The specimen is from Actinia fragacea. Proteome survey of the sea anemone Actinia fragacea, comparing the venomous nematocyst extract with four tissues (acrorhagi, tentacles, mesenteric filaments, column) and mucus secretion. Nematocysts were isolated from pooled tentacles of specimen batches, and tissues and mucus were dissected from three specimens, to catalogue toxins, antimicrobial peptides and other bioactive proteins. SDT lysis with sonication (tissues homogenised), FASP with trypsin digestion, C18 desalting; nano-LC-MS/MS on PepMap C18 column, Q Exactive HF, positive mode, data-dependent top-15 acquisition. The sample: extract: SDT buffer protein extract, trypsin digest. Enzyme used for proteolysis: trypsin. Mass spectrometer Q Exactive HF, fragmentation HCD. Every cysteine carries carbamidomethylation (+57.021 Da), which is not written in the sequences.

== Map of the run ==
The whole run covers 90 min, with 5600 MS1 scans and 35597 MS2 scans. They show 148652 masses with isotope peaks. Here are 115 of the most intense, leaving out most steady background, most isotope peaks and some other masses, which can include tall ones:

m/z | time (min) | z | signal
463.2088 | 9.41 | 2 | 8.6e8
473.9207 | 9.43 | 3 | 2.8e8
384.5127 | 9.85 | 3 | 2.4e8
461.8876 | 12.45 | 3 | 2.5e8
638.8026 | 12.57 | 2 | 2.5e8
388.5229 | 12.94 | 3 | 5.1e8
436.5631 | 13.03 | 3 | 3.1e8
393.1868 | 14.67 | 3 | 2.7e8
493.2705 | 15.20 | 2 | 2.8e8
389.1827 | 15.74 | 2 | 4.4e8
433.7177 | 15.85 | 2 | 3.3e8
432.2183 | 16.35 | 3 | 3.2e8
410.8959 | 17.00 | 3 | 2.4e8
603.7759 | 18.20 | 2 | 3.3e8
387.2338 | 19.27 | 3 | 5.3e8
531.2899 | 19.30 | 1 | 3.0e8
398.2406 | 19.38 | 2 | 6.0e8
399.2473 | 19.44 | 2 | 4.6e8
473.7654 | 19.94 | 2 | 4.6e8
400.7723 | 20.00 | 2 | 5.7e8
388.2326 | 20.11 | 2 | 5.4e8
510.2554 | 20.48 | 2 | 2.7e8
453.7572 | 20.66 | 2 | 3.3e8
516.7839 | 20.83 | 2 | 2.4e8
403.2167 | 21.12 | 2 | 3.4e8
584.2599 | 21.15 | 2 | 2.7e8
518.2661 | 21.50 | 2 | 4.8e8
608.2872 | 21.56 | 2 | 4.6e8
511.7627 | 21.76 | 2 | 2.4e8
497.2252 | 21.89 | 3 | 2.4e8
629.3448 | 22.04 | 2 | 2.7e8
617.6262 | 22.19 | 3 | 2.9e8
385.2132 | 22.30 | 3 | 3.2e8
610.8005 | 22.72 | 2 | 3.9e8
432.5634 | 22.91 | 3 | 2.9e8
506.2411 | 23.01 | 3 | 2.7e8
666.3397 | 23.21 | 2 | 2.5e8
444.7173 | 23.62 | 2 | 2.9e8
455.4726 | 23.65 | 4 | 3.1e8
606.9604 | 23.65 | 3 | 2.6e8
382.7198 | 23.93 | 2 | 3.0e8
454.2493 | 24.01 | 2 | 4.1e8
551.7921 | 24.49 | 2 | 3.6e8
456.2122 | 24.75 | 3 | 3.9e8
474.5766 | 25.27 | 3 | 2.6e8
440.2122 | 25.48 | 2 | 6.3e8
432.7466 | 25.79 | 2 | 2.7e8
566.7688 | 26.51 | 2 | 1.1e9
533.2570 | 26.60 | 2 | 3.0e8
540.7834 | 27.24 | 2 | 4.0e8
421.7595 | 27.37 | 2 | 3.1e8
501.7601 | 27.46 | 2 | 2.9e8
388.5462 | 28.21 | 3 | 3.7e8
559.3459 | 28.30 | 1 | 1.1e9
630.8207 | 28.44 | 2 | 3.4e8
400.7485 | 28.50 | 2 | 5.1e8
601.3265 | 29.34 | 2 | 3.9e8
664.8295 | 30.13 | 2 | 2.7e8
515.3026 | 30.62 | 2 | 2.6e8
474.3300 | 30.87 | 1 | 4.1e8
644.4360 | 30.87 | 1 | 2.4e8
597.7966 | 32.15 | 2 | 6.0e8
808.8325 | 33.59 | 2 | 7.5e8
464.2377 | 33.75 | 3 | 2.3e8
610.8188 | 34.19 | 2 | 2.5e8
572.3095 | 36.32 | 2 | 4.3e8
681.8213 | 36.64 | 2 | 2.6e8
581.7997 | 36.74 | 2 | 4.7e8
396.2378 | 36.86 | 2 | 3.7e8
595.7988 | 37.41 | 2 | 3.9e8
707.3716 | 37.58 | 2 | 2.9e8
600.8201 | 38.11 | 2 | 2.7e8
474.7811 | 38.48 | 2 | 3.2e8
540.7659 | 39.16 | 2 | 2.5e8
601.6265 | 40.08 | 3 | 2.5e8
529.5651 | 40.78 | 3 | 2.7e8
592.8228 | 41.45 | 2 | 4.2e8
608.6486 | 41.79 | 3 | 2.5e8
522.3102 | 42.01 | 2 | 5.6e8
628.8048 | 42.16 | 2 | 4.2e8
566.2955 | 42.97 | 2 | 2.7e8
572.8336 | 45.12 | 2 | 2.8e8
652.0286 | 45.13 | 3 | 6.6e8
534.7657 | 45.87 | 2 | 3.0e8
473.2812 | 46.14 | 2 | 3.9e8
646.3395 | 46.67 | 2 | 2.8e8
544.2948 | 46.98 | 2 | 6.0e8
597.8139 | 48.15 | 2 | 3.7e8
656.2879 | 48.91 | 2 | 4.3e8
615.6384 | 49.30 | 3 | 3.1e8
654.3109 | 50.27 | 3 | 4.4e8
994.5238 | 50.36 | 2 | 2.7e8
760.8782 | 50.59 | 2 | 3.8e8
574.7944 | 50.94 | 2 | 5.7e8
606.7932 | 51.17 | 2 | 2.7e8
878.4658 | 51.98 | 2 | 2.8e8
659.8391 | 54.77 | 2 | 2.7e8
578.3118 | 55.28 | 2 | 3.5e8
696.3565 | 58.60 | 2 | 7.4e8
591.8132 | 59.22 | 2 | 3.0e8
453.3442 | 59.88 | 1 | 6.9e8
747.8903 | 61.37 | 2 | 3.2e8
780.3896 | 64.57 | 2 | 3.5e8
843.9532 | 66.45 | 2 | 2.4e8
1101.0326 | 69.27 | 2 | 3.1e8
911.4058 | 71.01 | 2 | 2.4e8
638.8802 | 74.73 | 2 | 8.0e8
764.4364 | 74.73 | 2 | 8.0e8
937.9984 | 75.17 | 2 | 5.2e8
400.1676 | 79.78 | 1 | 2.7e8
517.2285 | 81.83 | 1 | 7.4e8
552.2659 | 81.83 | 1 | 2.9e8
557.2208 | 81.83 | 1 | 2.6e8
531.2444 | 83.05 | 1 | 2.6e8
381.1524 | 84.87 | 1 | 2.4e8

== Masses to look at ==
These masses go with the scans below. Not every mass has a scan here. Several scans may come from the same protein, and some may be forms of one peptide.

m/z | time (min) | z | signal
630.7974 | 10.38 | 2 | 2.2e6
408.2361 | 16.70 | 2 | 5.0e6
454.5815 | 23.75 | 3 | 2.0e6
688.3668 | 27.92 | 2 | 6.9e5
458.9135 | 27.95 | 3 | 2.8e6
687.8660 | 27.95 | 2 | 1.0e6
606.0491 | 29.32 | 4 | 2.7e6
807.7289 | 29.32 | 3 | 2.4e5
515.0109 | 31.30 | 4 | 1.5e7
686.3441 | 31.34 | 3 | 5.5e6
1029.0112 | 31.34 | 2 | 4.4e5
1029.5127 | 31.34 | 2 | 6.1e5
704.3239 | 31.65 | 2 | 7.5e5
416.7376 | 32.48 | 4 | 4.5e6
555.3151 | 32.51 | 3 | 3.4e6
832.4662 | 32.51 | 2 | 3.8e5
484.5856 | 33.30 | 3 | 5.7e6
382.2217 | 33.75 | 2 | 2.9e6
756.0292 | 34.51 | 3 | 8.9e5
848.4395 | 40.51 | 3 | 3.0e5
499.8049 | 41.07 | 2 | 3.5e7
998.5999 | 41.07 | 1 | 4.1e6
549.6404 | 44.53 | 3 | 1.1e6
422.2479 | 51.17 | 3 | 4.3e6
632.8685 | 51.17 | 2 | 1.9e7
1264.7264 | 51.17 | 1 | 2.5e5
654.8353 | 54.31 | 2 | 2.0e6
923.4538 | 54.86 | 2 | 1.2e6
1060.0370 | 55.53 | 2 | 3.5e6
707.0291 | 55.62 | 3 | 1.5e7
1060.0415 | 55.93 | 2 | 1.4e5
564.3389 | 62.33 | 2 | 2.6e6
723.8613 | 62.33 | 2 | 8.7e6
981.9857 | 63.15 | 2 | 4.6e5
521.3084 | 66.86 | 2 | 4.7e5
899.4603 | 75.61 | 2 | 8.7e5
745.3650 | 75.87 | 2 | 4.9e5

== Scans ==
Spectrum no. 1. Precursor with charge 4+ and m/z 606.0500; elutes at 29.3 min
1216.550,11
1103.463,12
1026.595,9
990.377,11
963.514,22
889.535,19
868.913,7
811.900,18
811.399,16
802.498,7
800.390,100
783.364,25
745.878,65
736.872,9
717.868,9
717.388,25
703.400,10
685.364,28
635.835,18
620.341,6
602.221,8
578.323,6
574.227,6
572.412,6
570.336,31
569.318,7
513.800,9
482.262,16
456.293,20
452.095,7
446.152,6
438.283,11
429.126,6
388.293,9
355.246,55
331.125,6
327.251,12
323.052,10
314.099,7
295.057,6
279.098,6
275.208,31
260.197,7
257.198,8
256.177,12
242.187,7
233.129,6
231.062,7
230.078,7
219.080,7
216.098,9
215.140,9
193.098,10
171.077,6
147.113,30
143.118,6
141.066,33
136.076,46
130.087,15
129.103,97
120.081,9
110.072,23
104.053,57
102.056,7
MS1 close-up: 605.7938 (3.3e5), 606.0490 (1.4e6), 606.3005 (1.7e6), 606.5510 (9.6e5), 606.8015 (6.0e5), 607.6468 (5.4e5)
Annotated peaks: 147.113 y1 | 275.208 y2 | 388.293 y3 | 572.412 y5 | 802.498 y7 | 889.535 y8 | 1026.595 y9 | 513.800 y9²⁺ | 578.323 y10²⁺ | 635.835 y11²⁺ | 745.878 y13²⁺ | 811.399 y14²⁺ | 868.913 y15²⁺ | 256.177 b2 | 355.246 b3 | 456.293 b4 | 570.336 b5 | 685.364 b6 | 800.390 b7 | 129.103 y1-H2O | 130.087 y1-NH3 | 257.198 y2-H2O | 569.318 y10-H2O²⁺ | 736.872 y13-H2O²⁺ | 438.283 b4-H2O | 783.364 b7-NH3 | 327.251 a3 | 216.098 internal-TN | 230.078 internal-ND | 231.062 internal-DD | 242.187 internal-IK | 279.098 internal-YD | 331.125 internal-TND | 446.152 internal-TNDD | 102.056 imm(E) | 104.053 imm(M) | 110.072 imm(H) | 136.076 imm(Y) | 811.900 y14²⁺ iso1
Top candidate: RVVTNDDMGYDEHSTEALIKK
ID confidence: 0.99
Protein: Spectrin beta chain (LOC116290061, A0A6P8HCV3, Actinia tenebrosa)

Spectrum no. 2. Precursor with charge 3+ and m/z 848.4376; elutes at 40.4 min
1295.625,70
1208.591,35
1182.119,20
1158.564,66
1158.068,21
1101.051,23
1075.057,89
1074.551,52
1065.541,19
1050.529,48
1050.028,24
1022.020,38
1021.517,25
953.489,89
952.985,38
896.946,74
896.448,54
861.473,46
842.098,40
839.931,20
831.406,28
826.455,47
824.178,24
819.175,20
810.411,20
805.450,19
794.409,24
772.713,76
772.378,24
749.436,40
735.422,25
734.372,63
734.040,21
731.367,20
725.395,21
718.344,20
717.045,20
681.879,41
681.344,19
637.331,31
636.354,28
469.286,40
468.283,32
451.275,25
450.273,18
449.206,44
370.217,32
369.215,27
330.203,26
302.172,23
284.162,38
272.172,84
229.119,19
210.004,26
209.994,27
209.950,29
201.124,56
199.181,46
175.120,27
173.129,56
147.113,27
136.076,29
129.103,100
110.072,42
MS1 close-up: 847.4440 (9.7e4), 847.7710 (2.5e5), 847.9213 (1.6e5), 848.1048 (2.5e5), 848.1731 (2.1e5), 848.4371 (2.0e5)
Annotated peaks: 175.120 y1 | 330.203 y5²⁺ | 896.448 y15²⁺ | 952.985 y16²⁺ | 1021.517 y17²⁺ | 1050.028 y18²⁺ | 734.040 y19³⁺ | 1158.068 y20²⁺ | 772.378 y20³⁺ | 637.331 b6 | 199.181 a2 | 842.098 precursor-NH3³⁺ | 110.072 imm(H) | 734.372 y19³⁺ iso1 | 772.713 y20³⁺ iso1 | 896.946 y15²⁺ iso1 | 953.489 y16²⁺ iso1 | 1022.020 y17²⁺ iso1 | 1050.529 y18²⁺ iso1 | 1158.564 y20²⁺ iso1
Top candidate: LIDTGHINSDEIKETTDRLNTR selected as M+2
ID confidence: 0.90
Protein: Spectrin beta chain (LOC116290061, A0A6P8HCV3, Actinia tenebrosa)

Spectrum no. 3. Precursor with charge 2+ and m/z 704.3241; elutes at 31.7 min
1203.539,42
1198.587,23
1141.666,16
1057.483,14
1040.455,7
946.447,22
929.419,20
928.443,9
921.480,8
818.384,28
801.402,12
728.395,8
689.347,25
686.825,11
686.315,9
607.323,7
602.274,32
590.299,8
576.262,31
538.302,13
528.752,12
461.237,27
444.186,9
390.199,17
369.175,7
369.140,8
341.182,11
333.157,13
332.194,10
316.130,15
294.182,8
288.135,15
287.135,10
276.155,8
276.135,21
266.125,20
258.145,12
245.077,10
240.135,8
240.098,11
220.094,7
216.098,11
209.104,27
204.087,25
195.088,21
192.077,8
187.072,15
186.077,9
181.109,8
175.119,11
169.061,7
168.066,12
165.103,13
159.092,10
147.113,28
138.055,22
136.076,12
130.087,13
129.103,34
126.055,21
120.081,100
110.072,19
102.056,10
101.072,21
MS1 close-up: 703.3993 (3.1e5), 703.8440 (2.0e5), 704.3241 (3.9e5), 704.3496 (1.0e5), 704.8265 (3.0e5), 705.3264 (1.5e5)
Annotated peaks: 147.113 y1 | 276.155 y2 | 390.199 y3 | 461.237 y4 | 576.262 y5 | 689.347 y6 | 818.384 y7 | 946.447 y8 | 187.072 b2 | 129.103 y1-H2O | 130.087 y1-NH3 | 258.145 y2-H2O | 928.443 y8-H2O | 929.419 y8-NH3 | 1057.483 y9-NH3 | 528.752 y9-H2O²⁺ | 169.061 b2-H2O | 316.130 b3-H2O | 444.186 b4-H2O | 102.056 a1 | 276.135 internal-FQ | 333.157 internal-GFQ | 101.072 imm(Q) | 120.081 imm(F)
Top candidate: EGFQQELDANEK
ID confidence: 0.99
Protein: Spectrin beta chain (LOC116290061, A0A6P8HCV3, Actinia tenebrosa)

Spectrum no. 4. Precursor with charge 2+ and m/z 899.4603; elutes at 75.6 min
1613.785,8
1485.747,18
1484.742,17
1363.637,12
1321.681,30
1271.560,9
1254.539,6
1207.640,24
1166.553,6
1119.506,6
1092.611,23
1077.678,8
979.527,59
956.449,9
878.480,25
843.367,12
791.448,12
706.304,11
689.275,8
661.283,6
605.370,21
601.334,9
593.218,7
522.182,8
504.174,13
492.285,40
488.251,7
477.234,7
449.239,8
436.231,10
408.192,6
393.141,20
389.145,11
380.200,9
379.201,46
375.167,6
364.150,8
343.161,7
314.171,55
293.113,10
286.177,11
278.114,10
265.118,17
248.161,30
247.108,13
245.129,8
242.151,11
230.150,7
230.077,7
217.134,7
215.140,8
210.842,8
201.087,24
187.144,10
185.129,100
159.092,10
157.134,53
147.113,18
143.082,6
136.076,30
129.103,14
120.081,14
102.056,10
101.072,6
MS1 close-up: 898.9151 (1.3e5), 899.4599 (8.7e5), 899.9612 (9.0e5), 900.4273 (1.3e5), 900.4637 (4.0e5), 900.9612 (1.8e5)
Annotated peaks: 147.113 y1 | 248.161 y2 | 379.201 y3 | 492.285 y4 | 605.370 y5 | 791.448 y6 | 878.480 y7 | 979.527 y8 | 1092.611 y9 | 1207.640 y10 | 1321.681 y11 | 1484.742 y12 | 1613.785 y13 | 185.129 b2 | 314.171 b3 | 477.234 b4 | 706.304 b6 | 129.103 y1-H2O | 230.150 y2-H2O | 689.275 b6-NH3 | 157.134 a2 | 286.177 a3 | 449.239 a4 | 187.144 internal-IT-CO | 201.087 internal-AE | 215.140 internal-IT | 230.077 internal-ND | 265.118 internal-EY-CO | 278.114 internal-YN | 293.113 internal-EY | 343.161 internal-NDI | 364.150 internal-AEY | 375.167 internal-TSW | 393.141 internal-YND | 488.251 internal-ITSW | 522.182 internal-EYND | 102.056 imm(E) | 136.076 imm(Y) | 159.092 imm(W) | 1485.747 y12 iso1
Top candidate: IAEYNDITSWLLMTK
ID confidence: 0.99
Protein: Spectrin beta chain (LOC116290061, A0A6P8HCV3, Actinia tenebrosa)

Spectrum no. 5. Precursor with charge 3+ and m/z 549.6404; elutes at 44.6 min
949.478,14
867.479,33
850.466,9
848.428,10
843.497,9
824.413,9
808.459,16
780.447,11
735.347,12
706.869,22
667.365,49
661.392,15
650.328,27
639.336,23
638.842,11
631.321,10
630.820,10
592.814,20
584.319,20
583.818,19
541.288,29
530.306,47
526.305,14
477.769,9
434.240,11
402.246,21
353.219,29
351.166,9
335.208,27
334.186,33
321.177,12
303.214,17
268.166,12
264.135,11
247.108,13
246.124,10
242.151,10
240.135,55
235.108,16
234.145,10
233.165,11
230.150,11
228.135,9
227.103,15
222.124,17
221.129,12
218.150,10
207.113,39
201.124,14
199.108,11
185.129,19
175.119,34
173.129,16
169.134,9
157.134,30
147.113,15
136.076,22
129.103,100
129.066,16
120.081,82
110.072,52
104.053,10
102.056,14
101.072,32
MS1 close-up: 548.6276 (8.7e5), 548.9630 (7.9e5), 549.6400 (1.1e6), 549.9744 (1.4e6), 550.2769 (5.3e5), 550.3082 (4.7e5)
Annotated peaks: 175.119 y1 | 402.246 y3 | 530.306 y4 | 667.365 y5 | 334.186 y5²⁺ | 780.447 y6 | 867.479 y7 | 526.305 y9²⁺ | 583.818 y10²⁺ | 240.135 b2 | 353.219 b3 | 638.842 y11-H2O²⁺ | 639.336 y11-NH3²⁺ | 222.124 b2-H2O | 335.208 b3-H2O | 101.072 imm(Q) | 110.072 imm(H) | 584.319 y10²⁺ iso1
Top candidate: [Gln->pyro-Glu]-QKLQDALSLHQLNR
ID confidence: 0.99
Protein: Spectrin beta chain (LOC116290061, A0A6P8HCV3, Actinia tenebrosa)

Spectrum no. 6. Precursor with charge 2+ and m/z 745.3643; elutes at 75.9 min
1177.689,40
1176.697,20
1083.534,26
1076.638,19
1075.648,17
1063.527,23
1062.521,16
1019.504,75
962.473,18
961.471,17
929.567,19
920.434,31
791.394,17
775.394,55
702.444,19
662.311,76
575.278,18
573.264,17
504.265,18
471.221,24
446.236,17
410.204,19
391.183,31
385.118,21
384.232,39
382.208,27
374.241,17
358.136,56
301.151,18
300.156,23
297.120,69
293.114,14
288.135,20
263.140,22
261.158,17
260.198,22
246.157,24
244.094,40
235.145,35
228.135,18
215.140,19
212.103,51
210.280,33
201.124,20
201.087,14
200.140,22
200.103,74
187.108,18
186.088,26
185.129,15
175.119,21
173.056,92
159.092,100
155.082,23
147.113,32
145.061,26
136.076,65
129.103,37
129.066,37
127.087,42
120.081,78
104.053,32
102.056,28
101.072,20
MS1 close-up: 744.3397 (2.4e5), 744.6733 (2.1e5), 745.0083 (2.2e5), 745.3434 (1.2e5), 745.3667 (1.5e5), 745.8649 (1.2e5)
Annotated peaks: 147.113 y1 | 391.183 y3 | 504.265 y4 | 791.394 y6 | 920.434 y7 | 1019.504 y8 | 173.056 b1 | 244.094 b2 | 358.136 b3 | 471.221 b4 | 129.103 y1-H2O | 145.061 a1 | 102.056 imm(E) | 159.092 imm(W)
Top candidate: [Carbamyl]-EANIVETWIDEK
ID confidence: 0.90
Protein: Spectrin beta chain (LOC116290061, A0A6P8HCV3, Actinia tenebrosa)

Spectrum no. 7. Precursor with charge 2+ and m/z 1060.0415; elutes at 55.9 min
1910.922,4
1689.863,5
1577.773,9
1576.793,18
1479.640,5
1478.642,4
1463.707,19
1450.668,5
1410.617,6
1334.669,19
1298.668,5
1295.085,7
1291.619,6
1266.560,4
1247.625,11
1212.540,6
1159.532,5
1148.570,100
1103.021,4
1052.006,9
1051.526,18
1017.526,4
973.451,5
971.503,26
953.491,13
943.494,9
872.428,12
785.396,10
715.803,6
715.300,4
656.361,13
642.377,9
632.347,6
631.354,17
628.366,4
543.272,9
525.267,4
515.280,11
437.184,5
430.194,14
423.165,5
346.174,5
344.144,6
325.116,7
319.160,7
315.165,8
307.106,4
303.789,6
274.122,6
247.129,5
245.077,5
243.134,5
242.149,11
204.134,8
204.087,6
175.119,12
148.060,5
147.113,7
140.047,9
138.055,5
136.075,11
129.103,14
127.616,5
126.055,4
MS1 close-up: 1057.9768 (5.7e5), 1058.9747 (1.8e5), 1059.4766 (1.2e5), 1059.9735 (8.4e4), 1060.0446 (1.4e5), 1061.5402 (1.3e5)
Annotated peaks: 175.119 y1 | 631.354 y5 | 1051.526 y9 | 1148.570 y10 | 1247.625 y11 | 1334.669 y12 | 1463.707 y13 | 1576.793 y14 | 1689.863 y15 | 315.165 b3 | 430.194 b4 | 543.272 b5 | 656.361 b6 | 785.396 b7 | 872.428 b8 | 971.503 b9 | 525.267 b5-H2O | 953.491 b9-H2O | 515.280 a5 | 628.366 a6 | 242.149 internal-IQ | 243.134 internal-LE | 245.077 internal-ED | 136.075 imm(Y)
Top candidate: KGEDLLESVPYAADTIQNR
ID confidence: 0.99
Protein: Spectrin beta chain (LOC116290061, A0A6P8HCV3, Actinia tenebrosa)

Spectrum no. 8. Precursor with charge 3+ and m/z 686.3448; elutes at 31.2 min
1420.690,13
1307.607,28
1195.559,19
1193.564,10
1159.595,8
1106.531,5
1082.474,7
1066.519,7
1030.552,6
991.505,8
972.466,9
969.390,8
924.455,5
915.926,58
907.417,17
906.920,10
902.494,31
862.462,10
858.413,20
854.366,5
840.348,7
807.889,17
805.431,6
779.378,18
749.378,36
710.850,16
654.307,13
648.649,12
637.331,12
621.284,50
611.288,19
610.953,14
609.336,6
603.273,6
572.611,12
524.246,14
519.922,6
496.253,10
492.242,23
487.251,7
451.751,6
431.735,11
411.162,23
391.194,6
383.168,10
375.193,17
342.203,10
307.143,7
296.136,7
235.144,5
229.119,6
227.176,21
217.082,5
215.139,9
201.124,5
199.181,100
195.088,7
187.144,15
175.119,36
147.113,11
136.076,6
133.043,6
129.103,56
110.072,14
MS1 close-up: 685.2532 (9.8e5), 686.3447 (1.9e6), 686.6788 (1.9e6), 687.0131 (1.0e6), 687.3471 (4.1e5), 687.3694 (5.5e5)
Annotated peaks: 175.119 y1 | 391.194 y3 | 492.242 y4 | 621.284 y5 | 749.378 y6 | 375.193 y6²⁺ | 862.462 y7 | 431.735 y7²⁺ | 991.505 y8 | 496.253 y8²⁺ | 1106.531 y9 | 1193.564 y10 | 1307.607 y11 | 654.307 y11²⁺ | 1420.690 y12 | 710.850 y12²⁺ | 779.378 y13²⁺ | 807.889 y14²⁺ | 858.413 y15²⁺ | 572.611 y15³⁺ | 915.926 y16²⁺ | 610.953 y16³⁺ | 972.466 y17²⁺ | 648.649 y17³⁺ | 227.176 b2 | 342.203 b3 | 637.331 b6 | 1066.519 b10 | 1195.559 b11 | 603.273 y5-H2O | 487.251 y8-H2O²⁺ | 906.920 y16-H2O²⁺ | 907.417 y16-NH3²⁺ | 199.181 a2 | 609.336 a6 | 195.088 internal-GH | 201.124 internal-ID-CO | 217.082 internal-DT | 229.119 internal-ID | 296.136 internal-TGH | 411.162 internal-DTGH | 110.072 imm(H) | 611.288 y16³⁺ iso1
Top candidate: LIDTGHINSDEIKETTDR
ID confidence: 0.99
Protein: Spectrin beta chain (LOC116290061, A0A6P8HCV3, Actinia tenebrosa)

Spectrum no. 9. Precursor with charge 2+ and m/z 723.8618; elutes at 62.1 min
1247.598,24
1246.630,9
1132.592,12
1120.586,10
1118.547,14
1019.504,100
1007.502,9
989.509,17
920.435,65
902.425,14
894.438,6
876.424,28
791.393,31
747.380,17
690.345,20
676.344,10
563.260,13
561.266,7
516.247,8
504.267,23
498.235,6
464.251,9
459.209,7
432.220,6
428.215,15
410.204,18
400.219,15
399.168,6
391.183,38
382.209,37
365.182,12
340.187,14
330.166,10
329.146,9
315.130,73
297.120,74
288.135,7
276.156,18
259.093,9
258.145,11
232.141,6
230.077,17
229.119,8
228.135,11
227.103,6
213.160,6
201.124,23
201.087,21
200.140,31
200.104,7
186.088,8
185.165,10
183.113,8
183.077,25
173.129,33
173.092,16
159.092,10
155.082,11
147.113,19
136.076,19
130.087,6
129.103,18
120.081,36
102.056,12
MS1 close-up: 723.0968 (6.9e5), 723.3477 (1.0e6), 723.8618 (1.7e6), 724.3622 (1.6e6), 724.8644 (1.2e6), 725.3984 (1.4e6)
Compared with scan 6, the neutral mass is about 43.00 Da lighter. The peaks in common include that scan's y1, y3, y4, y6, y7 and y8. Moved by the same mass: that scan's b2 to 201.087, b3 to 315.130, b4 to 428.215.
Annotated peaks: 147.113 y1 | 276.156 y2 | 391.183 y3 | 504.267 y4 | 690.345 y5 | 791.393 y6 | 920.435 y7 | 1019.504 y8 | 1132.592 y9 | 1246.630 y10 | 201.087 b2 | 315.130 b3 | 428.215 b4 | 129.103 y1-H2O | 130.087 y1-NH3 | 258.145 y2-H2O | 902.425 y7-H2O | 183.077 b2-H2O | 297.120 b3-H2O | 410.204 b4-H2O | 102.056 a1 | 173.092 a2 | 400.219 a4 | 185.165 internal-IV-CO | 186.088 internal-AN | 200.140 internal-NI-CO | 201.124 internal-VE-CO | 213.160 internal-IV | 228.135 internal-NI | 229.119 internal-VE | 288.135 internal-TW | 330.166 internal-VET | 516.247 internal-VETW | 159.092 imm(W)
Top candidate: EANIVETWIDEK
ID confidence: 0.99
Protein: Spectrin beta chain (LOC116290061, A0A6P8HCV3, Actinia tenebrosa)

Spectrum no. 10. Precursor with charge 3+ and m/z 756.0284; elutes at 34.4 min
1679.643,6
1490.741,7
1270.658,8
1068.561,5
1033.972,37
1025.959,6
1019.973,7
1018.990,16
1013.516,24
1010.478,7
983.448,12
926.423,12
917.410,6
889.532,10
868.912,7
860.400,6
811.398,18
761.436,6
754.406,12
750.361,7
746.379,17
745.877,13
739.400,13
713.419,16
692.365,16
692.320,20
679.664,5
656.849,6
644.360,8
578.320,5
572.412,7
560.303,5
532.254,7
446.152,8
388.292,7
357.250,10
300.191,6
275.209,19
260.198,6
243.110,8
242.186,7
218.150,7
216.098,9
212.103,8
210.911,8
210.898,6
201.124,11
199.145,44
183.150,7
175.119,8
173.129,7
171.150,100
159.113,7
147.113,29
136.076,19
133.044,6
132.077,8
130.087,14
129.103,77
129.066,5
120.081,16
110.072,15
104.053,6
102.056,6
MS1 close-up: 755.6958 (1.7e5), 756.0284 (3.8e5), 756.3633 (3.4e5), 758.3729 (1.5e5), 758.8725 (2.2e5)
Annotated peaks: 147.113 y1 | 275.209 y2 | 388.292 y3 | 572.412 y5 | 889.532 y8 | 578.320 y10²⁺ | 1270.658 y11 | 1490.741 y13 | 745.877 y13²⁺ | 811.398 y14²⁺ | 868.912 y15²⁺ | 926.423 y16²⁺ | 983.448 y17²⁺ | 1033.972 y18²⁺ | 199.145 b2 | 300.191 b3 | 129.103 y1-H2O | 130.087 y1-NH3 | 860.400 y15-NH3²⁺ | 917.410 y16-H2O²⁺ | 171.150 a2 | 173.129 internal-VT-CO | 201.124 internal-VT | 216.098 internal-TN | 242.186 internal-IK | 446.152 internal-TNDD | 102.056 imm(E) | 104.053 imm(M) | 110.072 imm(H) | 136.076 imm(Y) | 746.379 y13²⁺ iso1
Top candidate: VVTNDDMGYDEHSTEALIKK selected as M+1
ID confidence: 0.99
Protein: Spectrin beta chain (LOC116290061, A0A6P8HCV3, Actinia tenebrosa)

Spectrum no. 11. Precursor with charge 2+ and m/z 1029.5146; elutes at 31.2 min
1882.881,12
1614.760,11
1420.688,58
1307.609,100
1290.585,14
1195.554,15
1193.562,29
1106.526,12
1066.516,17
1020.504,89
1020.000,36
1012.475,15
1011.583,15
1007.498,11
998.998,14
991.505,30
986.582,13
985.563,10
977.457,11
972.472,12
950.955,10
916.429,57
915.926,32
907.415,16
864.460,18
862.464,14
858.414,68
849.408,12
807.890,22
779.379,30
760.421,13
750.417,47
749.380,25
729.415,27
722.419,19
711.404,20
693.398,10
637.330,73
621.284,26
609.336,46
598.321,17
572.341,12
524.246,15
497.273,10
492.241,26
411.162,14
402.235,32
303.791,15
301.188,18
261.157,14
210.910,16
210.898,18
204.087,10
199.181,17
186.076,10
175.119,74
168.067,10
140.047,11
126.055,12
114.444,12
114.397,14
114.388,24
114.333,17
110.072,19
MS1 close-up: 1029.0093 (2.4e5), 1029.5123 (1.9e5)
Annotated peaks: 175.119 y1 | 492.241 y4 | 621.284 y5 | 749.380 y6 | 862.464 y7 | 991.505 y8 | 1106.526 y9 | 1193.562 y10 | 1307.609 y11 | 1420.688 y12 | 779.379 y13²⁺ | 1614.760 y14 | 807.890 y14²⁺ | 858.414 y15²⁺ | 915.926 y16²⁺ | 972.472 y17²⁺ | 637.330 b6 | 750.417 b7 | 864.460 b8 | 1066.516 b10 | 1195.554 b11 | 1290.585 y11-NH3 | 849.408 y15-H2O²⁺ | 907.415 y16-NH3²⁺ | 199.181 a2 | 609.336 a6 | 722.419 a7 | 1020.000 precursor-H2O²⁺ | 1020.504 precursor-NH3²⁺ | 411.162 internal-DTGH | 110.072 imm(H) | 916.429 y16²⁺ iso1
Top candidate: LIDTGHINSDEIKETTDR selected as M+1
ID confidence: 0.99
Protein: Spectrin beta chain (LOC116290061, A0A6P8HCV3, Actinia tenebrosa)

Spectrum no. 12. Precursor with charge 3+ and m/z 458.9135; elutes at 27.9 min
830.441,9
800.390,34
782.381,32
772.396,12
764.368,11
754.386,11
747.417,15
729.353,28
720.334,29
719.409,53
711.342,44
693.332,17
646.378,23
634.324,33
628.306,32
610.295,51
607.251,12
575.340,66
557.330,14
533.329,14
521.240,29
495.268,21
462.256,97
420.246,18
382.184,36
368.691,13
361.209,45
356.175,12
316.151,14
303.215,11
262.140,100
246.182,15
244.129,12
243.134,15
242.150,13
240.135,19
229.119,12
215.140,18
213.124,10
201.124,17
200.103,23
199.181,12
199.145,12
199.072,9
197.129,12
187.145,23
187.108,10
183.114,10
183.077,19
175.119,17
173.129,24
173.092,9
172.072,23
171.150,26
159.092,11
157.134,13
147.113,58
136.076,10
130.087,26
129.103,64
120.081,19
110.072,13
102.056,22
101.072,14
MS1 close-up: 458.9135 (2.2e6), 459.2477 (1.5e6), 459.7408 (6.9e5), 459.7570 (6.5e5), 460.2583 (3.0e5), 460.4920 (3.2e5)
Annotated peaks: 147.113 y1 | 262.140 y2 | 361.209 y3 | 462.256 y4 | 575.340 y5 | 646.378 y6 | 628.306 b5 | 729.353 b6 | 800.390 b7 | 129.103 y1-H2O | 130.087 y1-NH3 | 244.129 y2-H2O | 557.330 y5-H2O | 382.184 b3-H2O | 495.268 b4-H2O | 610.295 b5-H2O | 711.342 b6-H2O | 356.175 b6-H2O²⁺ | 782.381 b7-H2O | 102.056 a1 | 772.396 a7 | 173.092 internal-TA | 173.129 internal-TV-CO | 183.114 internal-TV-H2O | 187.145 internal-LT-CO | 197.129 internal-LT-H2O | 201.124 internal-TV | 215.140 internal-LT | 229.119 internal-LD | 316.151 internal-TVD
Top candidate: ENRLDTALTVDK
ID confidence: 0.99
Protein: Spectrin beta chain (LOC116290061, A0A6P8HCV3, Actinia tenebrosa)

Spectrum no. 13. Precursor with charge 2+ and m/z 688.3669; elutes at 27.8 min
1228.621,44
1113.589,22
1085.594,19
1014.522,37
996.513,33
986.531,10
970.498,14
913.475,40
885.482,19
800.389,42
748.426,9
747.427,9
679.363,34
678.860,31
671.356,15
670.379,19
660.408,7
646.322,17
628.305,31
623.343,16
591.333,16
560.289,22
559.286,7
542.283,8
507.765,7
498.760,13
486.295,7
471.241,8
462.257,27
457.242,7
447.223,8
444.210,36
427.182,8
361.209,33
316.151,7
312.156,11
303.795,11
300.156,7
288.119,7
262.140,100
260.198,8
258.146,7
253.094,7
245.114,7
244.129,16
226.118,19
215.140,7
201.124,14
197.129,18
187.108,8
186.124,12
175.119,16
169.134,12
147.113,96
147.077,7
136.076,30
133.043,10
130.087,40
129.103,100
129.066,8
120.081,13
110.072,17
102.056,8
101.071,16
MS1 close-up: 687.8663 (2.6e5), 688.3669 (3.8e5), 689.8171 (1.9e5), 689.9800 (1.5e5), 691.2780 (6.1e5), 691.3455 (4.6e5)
Annotated peaks: 147.113 y1 | 262.140 y2 | 361.209 y3 | 462.257 y4 | 747.427 y7 | 623.343 y11²⁺ | 628.305 b5 | 800.389 b7 | 913.475 b8 | 457.242 b8²⁺ | 1014.522 b9 | 507.765 b9²⁺ | 1113.589 b10 | 1228.621 b11 | 129.103 y1-H2O | 130.087 y1-NH3 | 244.129 y2-H2O | 245.114 y2-NH3 | 996.513 b9-H2O | 498.760 b9-H2O²⁺ | 102.056 a1 | 885.482 a8 | 986.531 a9 | 1085.594 a10 | 678.860 precursor-H2O²⁺ | 197.129 internal-LT-H2O | 201.124 internal-TV | 215.140 internal-LT | 288.119 internal-DTA | 316.151 internal-TVD | 679.363 precursor-H2O²⁺ iso1 | 748.426 y7 iso1
Top candidate: ENRLDTALTVDK selected as M+1
ID confidence: 0.99
Protein: Spectrin beta chain (LOC116290061, A0A6P8HCV3, Actinia tenebrosa)

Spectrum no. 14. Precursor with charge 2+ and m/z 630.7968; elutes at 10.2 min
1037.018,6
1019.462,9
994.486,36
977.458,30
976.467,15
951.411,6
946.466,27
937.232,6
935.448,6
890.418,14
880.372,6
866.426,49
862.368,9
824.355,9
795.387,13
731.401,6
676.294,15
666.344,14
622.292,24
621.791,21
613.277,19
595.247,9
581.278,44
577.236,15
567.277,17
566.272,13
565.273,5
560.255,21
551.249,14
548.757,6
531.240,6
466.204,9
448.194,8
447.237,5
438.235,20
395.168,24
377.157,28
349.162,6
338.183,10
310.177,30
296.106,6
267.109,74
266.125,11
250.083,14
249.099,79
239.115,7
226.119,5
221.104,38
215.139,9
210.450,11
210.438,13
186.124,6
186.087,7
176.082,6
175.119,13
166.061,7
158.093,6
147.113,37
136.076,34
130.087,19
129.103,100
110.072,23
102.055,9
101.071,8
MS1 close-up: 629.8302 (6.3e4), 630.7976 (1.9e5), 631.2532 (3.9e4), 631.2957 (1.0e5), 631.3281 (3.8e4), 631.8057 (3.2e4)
Annotated peaks: no assignments
Top candidate: not identified

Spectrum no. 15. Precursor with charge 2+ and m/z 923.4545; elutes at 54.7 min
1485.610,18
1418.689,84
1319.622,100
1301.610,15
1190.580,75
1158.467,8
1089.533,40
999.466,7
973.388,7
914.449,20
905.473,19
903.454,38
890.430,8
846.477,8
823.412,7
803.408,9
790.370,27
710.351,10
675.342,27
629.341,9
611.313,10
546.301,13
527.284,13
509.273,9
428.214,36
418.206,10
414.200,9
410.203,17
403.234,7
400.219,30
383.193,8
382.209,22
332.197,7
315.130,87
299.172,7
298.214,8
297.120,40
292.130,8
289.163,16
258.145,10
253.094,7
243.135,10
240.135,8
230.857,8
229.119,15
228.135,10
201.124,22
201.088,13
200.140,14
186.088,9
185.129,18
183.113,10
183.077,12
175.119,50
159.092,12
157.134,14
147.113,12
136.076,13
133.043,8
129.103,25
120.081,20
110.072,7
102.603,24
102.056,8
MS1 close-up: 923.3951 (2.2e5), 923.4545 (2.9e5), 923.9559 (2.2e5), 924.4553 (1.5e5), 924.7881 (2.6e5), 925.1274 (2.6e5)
Relative to scan 9, this peptide measures about 399.19 Da heavier. Shared peaks include that scan's b2, b3 and b4. Moved by the same mass: that scan's y1 to 546.301 (y4 here), y2 to 675.342 (y5 here), y3 to 790.370 (y6 here), y4 to 903.454 (y7 here), y5 to 1089.533 (y8 here).
Annotated peaks: 175.119 y1 | 289.163 y2 | 418.206 y3 | 546.301 y4 | 675.342 y5 | 790.370 y6 | 903.454 y7 | 1089.533 y8 | 1190.580 y9 | 1319.622 y10 | 1418.689 y11 | 823.412 y13²⁺ | 201.088 b2 | 315.130 b3 | 428.214 b4 | 527.284 b5 | 1301.610 y10-H2O | 183.077 b2-H2O | 297.120 b3-H2O | 410.203 b4-H2O | 509.273 b5-H2O | 102.056 a1 | 400.219 a4 | 914.449 precursor-H2O²⁺ | 186.088 internal-AN | 200.140 internal-NI-CO | 201.124 internal-VE-CO | 228.135 internal-NI | 229.119 internal-VE | 240.135 internal-EK-H2O | 258.145 internal-EK | 299.172 internal-ANI | 159.092 imm(W)
Top candidate: EANIVETWIDEKENR
ID confidence: 0.99
Protein: Spectrin beta chain (LOC116290061, A0A6P8HCV3, Actinia tenebrosa)

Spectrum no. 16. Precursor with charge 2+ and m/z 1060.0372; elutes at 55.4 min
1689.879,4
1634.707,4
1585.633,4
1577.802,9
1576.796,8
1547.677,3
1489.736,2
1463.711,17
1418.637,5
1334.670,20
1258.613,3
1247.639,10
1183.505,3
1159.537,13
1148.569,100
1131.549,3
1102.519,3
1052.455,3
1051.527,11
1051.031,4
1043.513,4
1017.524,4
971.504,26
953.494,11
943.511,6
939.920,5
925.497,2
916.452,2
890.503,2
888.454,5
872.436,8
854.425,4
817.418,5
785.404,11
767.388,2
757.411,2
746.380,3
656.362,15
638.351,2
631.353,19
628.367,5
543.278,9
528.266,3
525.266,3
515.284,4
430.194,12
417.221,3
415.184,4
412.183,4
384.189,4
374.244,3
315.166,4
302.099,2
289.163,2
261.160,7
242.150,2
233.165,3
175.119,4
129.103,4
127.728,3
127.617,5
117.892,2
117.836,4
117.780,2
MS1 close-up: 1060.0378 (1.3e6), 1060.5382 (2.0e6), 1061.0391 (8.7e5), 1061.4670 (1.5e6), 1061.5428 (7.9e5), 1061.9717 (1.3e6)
Same precursor as scan 7. Shared peaks include scan 7's y1, y5, y10, y11, y12, y13, y14 and y15.
Annotated peaks: 175.119 y1 | 289.163 y2 | 417.221 y3 | 631.353 y5 | 746.380 y6 | 817.418 y7 | 888.454 y8 | 1148.569 y10 | 1247.639 y11 | 1334.670 y12 | 1463.711 y13 | 1576.796 y14 | 1689.879 y15 | 315.166 b3 | 430.194 b4 | 543.278 b5 | 656.362 b6 | 785.404 b7 | 872.436 b8 | 971.504 b9 | 1131.549 y10-NH3 | 412.183 b4-H2O | 525.266 b5-H2O | 638.351 b6-H2O | 767.388 b7-H2O | 854.425 b8-H2O | 953.494 b9-H2O | 515.284 a5 | 628.367 a6 | 757.411 a7 | 943.511 a9 | 1051.031 precursor-H2O²⁺ | 242.150 internal-IQ | 302.099 internal-GED | 415.184 internal-GEDL | 1577.802 y14 iso1
Top candidate: KGEDLLESVPYAADTIQNR
ID confidence: 0.99
Protein: Spectrin beta chain (LOC116290061, A0A6P8HCV3, Actinia tenebrosa)

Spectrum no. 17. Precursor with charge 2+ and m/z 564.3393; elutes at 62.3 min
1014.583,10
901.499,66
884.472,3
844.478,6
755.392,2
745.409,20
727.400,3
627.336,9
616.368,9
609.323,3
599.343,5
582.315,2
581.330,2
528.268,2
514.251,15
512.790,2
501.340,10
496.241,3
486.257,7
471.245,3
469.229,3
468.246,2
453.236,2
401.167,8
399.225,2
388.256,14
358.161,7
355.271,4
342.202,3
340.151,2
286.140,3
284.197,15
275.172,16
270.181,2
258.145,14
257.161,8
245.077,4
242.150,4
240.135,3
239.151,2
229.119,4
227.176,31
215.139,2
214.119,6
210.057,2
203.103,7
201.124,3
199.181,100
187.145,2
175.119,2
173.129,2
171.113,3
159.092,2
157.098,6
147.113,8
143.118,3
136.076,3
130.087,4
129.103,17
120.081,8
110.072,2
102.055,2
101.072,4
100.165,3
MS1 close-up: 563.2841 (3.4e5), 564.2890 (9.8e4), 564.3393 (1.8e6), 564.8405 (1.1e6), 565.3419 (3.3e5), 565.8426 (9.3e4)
Annotated peaks: 147.113 y1 | 275.172 y2 | 388.256 y3 | 501.340 y4 | 616.368 y5 | 745.409 y6 | 844.478 y7 | 901.499 y8 | 1014.583 y9 | 227.176 b2 | 284.197 b3 | 627.336 b6 | 129.103 y1-H2O | 130.087 y1-NH3 | 257.161 y2-H2O | 258.145 y2-NH3 | 599.343 y5-NH3 | 727.400 y6-H2O | 884.472 y8-NH3 | 609.323 b6-H2O | 199.181 a2 | 143.118 internal-LG-CO | 157.098 internal-GV | 171.113 internal-LG | 201.124 internal-VE-CO | 229.119 internal-VE | 242.150 internal-LQ | 245.077 internal-ED | 270.181 internal-LGV | 286.140 internal-GVE | 340.151 internal-EDL-H2O | 342.202 internal-DLL | 358.161 internal-EDL | 399.225 internal-LGVE | 401.167 internal-GVED | 471.245 internal-EDLL | 101.072 imm(Q) | 102.055 imm(E)
Top candidate: LLGVEDLLQK
ID confidence: 0.99
Protein: Spectrin beta chain (LOC116290061, A0A6P8HCV3, Actinia tenebrosa)

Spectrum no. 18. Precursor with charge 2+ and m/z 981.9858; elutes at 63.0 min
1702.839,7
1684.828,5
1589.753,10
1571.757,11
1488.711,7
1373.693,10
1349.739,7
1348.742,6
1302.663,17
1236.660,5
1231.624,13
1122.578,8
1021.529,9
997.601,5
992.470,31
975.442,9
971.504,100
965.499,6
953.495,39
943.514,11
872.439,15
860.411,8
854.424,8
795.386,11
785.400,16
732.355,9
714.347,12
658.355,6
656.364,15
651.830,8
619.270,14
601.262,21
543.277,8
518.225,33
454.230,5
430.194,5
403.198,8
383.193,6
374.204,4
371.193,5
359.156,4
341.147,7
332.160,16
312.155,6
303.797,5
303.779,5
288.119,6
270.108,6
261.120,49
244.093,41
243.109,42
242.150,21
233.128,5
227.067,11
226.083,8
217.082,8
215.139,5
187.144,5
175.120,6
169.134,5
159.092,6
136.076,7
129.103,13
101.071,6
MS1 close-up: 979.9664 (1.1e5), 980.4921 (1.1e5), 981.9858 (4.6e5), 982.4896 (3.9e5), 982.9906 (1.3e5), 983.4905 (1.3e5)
Against scan 16, this peptide measures about 156.10 Da lighter. Shared peaks include scan 16's b4, b5, b6, b7, b8 and b9. Shifted by that mass: that scan's y3 to 261.120 (y2 here), y8 to 732.355 (y7 here), y10 to 992.470 (y9 here).
Annotated peaks: 261.120 y2 | 374.204 y3 | 732.355 y7 | 992.470 y9 | 430.194 b4 | 543.277 b5 | 656.364 b6 | 785.400 b7 | 872.439 b8 | 971.504 b9 | 1231.624 b11 | 1302.663 b12 | 651.830 b12²⁺ | 1373.693 b13 | 1488.711 b14 | 1589.753 b15 | 795.386 b15²⁺ | 1702.839 b16 | 243.109 y2-H2O | 244.093 y2-NH3 | 714.347 y7-H2O | 975.442 y9-NH3 | 854.424 b8-H2O | 953.495 b9-H2O | 1571.757 b15-H2O | 1684.828 b16-H2O | 943.514 a9 | 187.144 internal-TI-CO | 215.139 internal-TI | 217.082 internal-ES | 242.150 internal-IQ | 270.108 internal-ADT-H2O | 288.119 internal-ADT | 332.160 internal-PYA | 359.156 internal-AADT | 403.198 internal-PYAA | 518.225 internal-PYAAD | 619.270 internal-PYAADT | 101.071 imm(Q) | 136.076 imm(Y)
Top candidate: KGEDLLESVPYAADTIQN
ID confidence: 0.99
Protein: Spectrin beta chain (LOC116290061, A0A6P8HCV3, Actinia tenebrosa)

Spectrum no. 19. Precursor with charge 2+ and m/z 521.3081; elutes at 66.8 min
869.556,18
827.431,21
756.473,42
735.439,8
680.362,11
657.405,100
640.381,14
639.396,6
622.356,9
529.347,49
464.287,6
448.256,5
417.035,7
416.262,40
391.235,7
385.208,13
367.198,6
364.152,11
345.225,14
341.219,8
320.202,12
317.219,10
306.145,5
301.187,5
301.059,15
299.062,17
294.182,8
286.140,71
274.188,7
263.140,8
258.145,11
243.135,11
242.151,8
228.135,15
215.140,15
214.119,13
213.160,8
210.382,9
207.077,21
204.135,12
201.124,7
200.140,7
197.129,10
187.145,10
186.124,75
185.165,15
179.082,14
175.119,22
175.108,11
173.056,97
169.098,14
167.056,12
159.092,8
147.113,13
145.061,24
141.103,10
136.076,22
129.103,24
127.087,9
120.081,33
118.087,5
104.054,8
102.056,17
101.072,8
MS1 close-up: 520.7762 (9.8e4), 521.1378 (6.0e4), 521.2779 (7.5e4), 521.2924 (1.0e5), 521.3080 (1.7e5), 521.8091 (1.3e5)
Annotated peaks: 175.119 y1 | 274.188 y2 | 345.225 y3 | 416.262 y4 | 529.347 y5 | 657.405 y6 | 756.473 y7 | 869.556 y8 | 173.056 b1 | 286.140 b2 | 385.208 b3 | 640.381 y6-NH3 | 367.198 b3-H2O | 680.362 b6-NH3 | 145.061 a1 | 258.145 a2 | 185.165 internal-LV-CO | 200.140 internal-VQ-CO | 213.160 internal-LV | 228.135 internal-VQ | 242.151 internal-QL | 341.219 internal-LVQ | 101.072 imm(Q) | 102.056 imm(E)
Top candidate: [Carbamyl]-ELVQLAAVR
ID confidence: 0.90
Protein: Spectrin beta chain (LOC116290061, A0A6P8HCV3, Actinia tenebrosa)

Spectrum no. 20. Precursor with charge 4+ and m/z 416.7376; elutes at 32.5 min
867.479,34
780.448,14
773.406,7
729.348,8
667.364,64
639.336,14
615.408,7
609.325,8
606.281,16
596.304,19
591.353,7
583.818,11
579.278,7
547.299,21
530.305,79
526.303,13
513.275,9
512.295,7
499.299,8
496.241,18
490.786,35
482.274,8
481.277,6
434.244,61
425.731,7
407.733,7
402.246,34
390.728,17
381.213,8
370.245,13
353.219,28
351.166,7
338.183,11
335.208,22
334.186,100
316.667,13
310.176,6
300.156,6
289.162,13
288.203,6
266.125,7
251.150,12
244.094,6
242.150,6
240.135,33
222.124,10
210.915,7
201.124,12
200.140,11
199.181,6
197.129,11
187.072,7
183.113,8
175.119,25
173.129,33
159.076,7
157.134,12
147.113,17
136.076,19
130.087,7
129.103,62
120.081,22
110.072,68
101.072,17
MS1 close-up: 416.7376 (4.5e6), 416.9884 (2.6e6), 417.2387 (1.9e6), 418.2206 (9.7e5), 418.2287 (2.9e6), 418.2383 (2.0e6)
Compared with scan 5, the neutral mass is about 17.02 Da heavier. Shared peaks include scan 5's y3, y4, y5, y5²⁺, y6, y7, y9²⁺ and y10²⁺. Moved by the same mass: that scan's b3 to 370.245.
Annotated peaks: 175.119 y1 | 289.162 y2 | 402.246 y3 | 530.305 y4 | 667.364 y5 | 334.186 y5²⁺ | 780.448 y6 | 390.728 y6²⁺ | 867.479 y7 | 434.244 y7²⁺ | 490.786 y8²⁺ | 526.303 y9²⁺ | 583.818 y10²⁺ | 370.245 b3 | 512.295 y4-H2O | 513.275 y4-NH3 | 425.731 y7-NH3²⁺ | 482.274 y8-NH3²⁺ | 639.336 y11-NH3²⁺ | 240.135 b2-NH3 | 353.219 b3-NH3 | 481.277 b4-NH3 | 596.304 b5-NH3 | 101.072 a1 | 159.076 internal-DA-CO | 173.129 internal-LS-CO | 183.113 internal-LS-H2O | 187.072 internal-DA | 201.124 internal-LS | 242.150 internal-LQ | 244.094 internal-QD | 251.150 internal-LH | 266.125 internal-HQ | 300.156 internal-DAL | 338.183 internal-SLH | 110.072 imm(H)
Top candidate: QKLQDALSLHQLNR
ID confidence: 0.99
Protein: Spectrin beta chain (LOC116290061, A0A6P8HCV3, Actinia tenebrosa)

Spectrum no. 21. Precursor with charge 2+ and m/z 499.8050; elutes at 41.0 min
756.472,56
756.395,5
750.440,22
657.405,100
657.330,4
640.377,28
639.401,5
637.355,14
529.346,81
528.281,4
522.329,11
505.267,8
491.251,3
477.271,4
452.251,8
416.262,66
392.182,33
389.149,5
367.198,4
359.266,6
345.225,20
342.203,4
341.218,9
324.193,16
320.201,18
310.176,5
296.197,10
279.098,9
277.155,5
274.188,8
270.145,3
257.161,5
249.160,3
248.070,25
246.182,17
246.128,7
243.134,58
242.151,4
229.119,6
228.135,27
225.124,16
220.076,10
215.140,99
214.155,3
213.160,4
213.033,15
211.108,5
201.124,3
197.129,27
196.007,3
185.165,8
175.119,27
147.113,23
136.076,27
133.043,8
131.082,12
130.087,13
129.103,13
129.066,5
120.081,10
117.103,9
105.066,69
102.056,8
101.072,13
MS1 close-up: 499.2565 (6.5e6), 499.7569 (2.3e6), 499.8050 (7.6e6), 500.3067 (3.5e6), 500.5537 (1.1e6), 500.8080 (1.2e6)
Compared with scan 19, this peptide measures about 43.01 Da lighter. Recurring here: that scan's y1, y2, y3, y4, y5, y6 and y7. Moved by the same mass: scan 19's b2 to 243.134, b3 to 342.203.
Annotated peaks: 175.119 y1 | 274.188 y2 | 345.225 y3 | 416.262 y4 | 529.346 y5 | 657.405 y6 | 756.472 y7 | 243.134 b2 | 342.203 b3 | 257.161 y2-NH3 | 640.377 y6-NH3 | 225.124 b2-H2O | 324.193 b3-H2O | 452.251 b4-H2O | 637.355 b6-NH3 | 102.056 a1 | 215.140 a2 | 185.165 internal-LV-CO | 213.160 internal-LV | 214.155 internal-QL-CO | 228.135 internal-VQ | 242.151 internal-QL | 341.218 internal-LVQ | 101.072 imm(Q)
Top candidate: ELVQLAAVR
ID confidence: 0.99
Protein: Spectrin beta chain (LOC116290061, A0A6P8HCV3, Actinia tenebrosa)

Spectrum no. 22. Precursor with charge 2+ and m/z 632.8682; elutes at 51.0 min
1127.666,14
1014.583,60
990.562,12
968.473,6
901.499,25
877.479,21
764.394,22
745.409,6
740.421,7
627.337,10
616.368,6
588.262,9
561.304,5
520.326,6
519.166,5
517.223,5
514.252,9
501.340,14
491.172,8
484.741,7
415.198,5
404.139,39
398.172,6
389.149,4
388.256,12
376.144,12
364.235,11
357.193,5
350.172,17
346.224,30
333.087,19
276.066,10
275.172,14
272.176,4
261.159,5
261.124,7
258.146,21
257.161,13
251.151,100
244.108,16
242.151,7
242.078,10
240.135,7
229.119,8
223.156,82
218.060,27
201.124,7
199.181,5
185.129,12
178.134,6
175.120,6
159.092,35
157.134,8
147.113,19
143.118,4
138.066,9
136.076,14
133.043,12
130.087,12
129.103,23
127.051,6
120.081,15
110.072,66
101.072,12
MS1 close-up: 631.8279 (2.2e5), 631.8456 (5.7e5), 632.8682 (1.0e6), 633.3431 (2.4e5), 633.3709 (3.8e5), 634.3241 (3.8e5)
Against scan 17, this peptide measures about 137.06 Da heavier. Shared peaks include that scan's y1, y2, y3, y4, y5, y6, y8 and y9. Moved by the same mass: that scan's b2 to 364.235 (b3 here), b6 to 764.394 (b7 here).
Annotated peaks: 147.113 y1 | 275.172 y2 | 388.256 y3 | 501.340 y4 | 616.368 y5 | 745.409 y6 | 901.499 y8 | 1014.583 y9 | 1127.666 y10 | 251.151 b2 | 364.235 b3 | 520.326 b5 | 764.394 b7 | 877.479 b8 | 990.562 b9 | 129.103 y1-H2O | 130.087 y1-NH3 | 257.161 y2-H2O | 258.146 y2-NH3 | 346.224 b3-H2O | 223.156 a2 | 201.124 internal-VE-CO | 229.119 internal-VE | 242.151 internal-LQ | 101.072 imm(Q) | 110.072 imm(H)
Top candidate: HLLGVEDLLQK
ID confidence: 0.99
Protein: Spectrin beta chain (LOC116290061, A0A6P8HCV3, Actinia tenebrosa)

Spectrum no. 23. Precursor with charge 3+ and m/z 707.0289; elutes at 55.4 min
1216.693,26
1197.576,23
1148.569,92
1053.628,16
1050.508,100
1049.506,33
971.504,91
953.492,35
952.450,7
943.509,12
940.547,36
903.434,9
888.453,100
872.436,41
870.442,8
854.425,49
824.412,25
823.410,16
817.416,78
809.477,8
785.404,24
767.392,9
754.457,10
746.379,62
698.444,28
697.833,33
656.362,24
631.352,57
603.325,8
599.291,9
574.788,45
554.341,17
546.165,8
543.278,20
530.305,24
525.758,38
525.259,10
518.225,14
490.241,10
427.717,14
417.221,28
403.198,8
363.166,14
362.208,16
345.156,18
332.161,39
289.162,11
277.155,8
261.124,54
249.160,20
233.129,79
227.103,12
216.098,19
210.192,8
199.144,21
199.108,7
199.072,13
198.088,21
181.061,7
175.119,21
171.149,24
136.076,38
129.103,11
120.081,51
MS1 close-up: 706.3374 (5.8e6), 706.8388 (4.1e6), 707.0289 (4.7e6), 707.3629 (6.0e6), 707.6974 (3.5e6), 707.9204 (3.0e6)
The same neutral mass as scan 7, in a different charge state. Recurring here: that scan's b5, b6, b7, b8, b9, y1, y5 and y10.
Annotated peaks: 175.119 y1 | 289.162 y2 | 417.221 y3 | 530.305 y4 | 631.352 y5 | 746.379 y6 | 817.416 y7 | 888.453 y8 | 1148.569 y10 | 574.788 y10²⁺ | 543.278 b5 | 656.362 b6 | 785.404 b7 | 872.436 b8 | 971.504 b9 | 870.442 y8-H2O | 767.392 b7-H2O | 854.425 b8-H2O | 427.717 b8-H2O²⁺ | 953.492 b9-H2O | 943.509 a9 | 233.129 internal-PY-CO | 261.124 internal-PY | 332.161 internal-PYA | 403.198 internal-PYAA | 518.225 internal-PYAAD | 136.076 imm(Y)
Top candidate: KGEDLLESVPYAADTIQNR
ID confidence: 0.99
Protein: Spectrin beta chain (LOC116290061, A0A6P8HCV3, Actinia tenebrosa)

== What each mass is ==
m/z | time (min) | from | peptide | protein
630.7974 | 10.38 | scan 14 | unassigned | -
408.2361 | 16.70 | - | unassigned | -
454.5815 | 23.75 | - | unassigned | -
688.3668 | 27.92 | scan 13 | ENRLDTALTVDK selected as M+1 | Spectrin beta chain (A0A6P8HCV3)
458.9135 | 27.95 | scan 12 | ENRLDTALTVDK | Spectrin beta chain (A0A6P8HCV3)
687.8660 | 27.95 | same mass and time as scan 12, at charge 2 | ENRLDTALTVDK | Spectrin beta chain (A0A6P8HCV3)
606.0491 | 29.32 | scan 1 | RVVTNDDMGYDEHSTEALIKK | Spectrin beta chain (A0A6P8HCV3)
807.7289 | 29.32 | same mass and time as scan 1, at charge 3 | RVVTNDDMGYDEHSTEALIKK | Spectrin beta chain (A0A6P8HCV3)
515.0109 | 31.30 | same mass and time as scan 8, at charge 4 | LIDTGHINSDEIKETTDR | Spectrin beta chain (A0A6P8HCV3)
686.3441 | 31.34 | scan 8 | LIDTGHINSDEIKETTDR | Spectrin beta chain (A0A6P8HCV3)
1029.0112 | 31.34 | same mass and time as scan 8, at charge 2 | LIDTGHINSDEIKETTDR | Spectrin beta chain (A0A6P8HCV3)
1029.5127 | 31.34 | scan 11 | LIDTGHINSDEIKETTDR selected as M+1 | Spectrin beta chain (A0A6P8HCV3)
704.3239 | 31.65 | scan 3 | EGFQQELDANEK | Spectrin beta chain (A0A6P8HCV3)
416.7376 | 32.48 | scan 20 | QKLQDALSLHQLNR | Spectrin beta chain (A0A6P8HCV3)
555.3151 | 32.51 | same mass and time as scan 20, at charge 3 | QKLQDALSLHQLNR | Spectrin beta chain (A0A6P8HCV3)
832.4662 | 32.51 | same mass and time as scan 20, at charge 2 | QKLQDALSLHQLNR | Spectrin beta chain (A0A6P8HCV3)
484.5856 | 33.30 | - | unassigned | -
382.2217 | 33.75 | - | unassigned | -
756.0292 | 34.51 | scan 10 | VVTNDDMGYDEHSTEALIKK selected as M+1 | Spectrin beta chain (A0A6P8HCV3)
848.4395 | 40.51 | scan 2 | LIDTGHINSDEIKETTDRLNTR selected as M+2 | Spectrin beta chain (A0A6P8HCV3)
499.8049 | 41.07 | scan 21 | ELVQLAAVR | Spectrin beta chain (A0A6P8HCV3)
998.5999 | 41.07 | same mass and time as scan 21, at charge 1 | ELVQLAAVR | Spectrin beta chain (A0A6P8HCV3)
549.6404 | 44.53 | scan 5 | [Gln->pyro-Glu]-QKLQDALSLHQLNR | Spectrin beta chain (A0A6P8HCV3)
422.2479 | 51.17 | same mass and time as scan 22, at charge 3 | HLLGVEDLLQK | Spectrin beta chain (A0A6P8HCV3)
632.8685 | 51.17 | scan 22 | HLLGVEDLLQK | Spectrin beta chain (A0A6P8HCV3)
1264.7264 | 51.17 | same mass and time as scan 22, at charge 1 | HLLGVEDLLQK | Spectrin beta chain (A0A6P8HCV3)
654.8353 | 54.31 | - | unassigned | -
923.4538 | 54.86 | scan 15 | EANIVETWIDEKENR | Spectrin beta chain (A0A6P8HCV3)
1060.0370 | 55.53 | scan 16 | KGEDLLESVPYAADTIQNR | Spectrin beta chain (A0A6P8HCV3)
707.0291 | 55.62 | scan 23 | KGEDLLESVPYAADTIQNR | Spectrin beta chain (A0A6P8HCV3)
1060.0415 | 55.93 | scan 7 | KGEDLLESVPYAADTIQNR | Spectrin beta chain (A0A6P8HCV3)
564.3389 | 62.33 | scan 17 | LLGVEDLLQK | Spectrin beta chain (A0A6P8HCV3)
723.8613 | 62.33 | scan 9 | EANIVETWIDEK | Spectrin beta chain (A0A6P8HCV3)
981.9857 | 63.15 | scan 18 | KGEDLLESVPYAADTIQN | Spectrin beta chain (A0A6P8HCV3)
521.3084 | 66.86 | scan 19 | [Carbamyl]-ELVQLAAVR | Spectrin beta chain (A0A6P8HCV3)
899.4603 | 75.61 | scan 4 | IAEYNDITSWLLMTK | Spectrin beta chain (A0A6P8HCV3)
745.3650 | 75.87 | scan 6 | [Carbamyl]-EANIVETWIDEK | Spectrin beta chain (A0A6P8HCV3)

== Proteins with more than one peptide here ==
- Scans 1, 2, 3, 4, 5, 6, 7, 8, 9, 10, 11, 12, 13, 15, 16, 17, 18, 19, 20, 21, 22 and 23: 15 peptides of Spectrin beta chain (LOC116290061, A0A6P8HCV3, Actinia tenebrosa). These scans cover residues 596-606, 660-668, 738-756, 788-823, 881-918, 933-944 and 956-977 of its 2363 residues.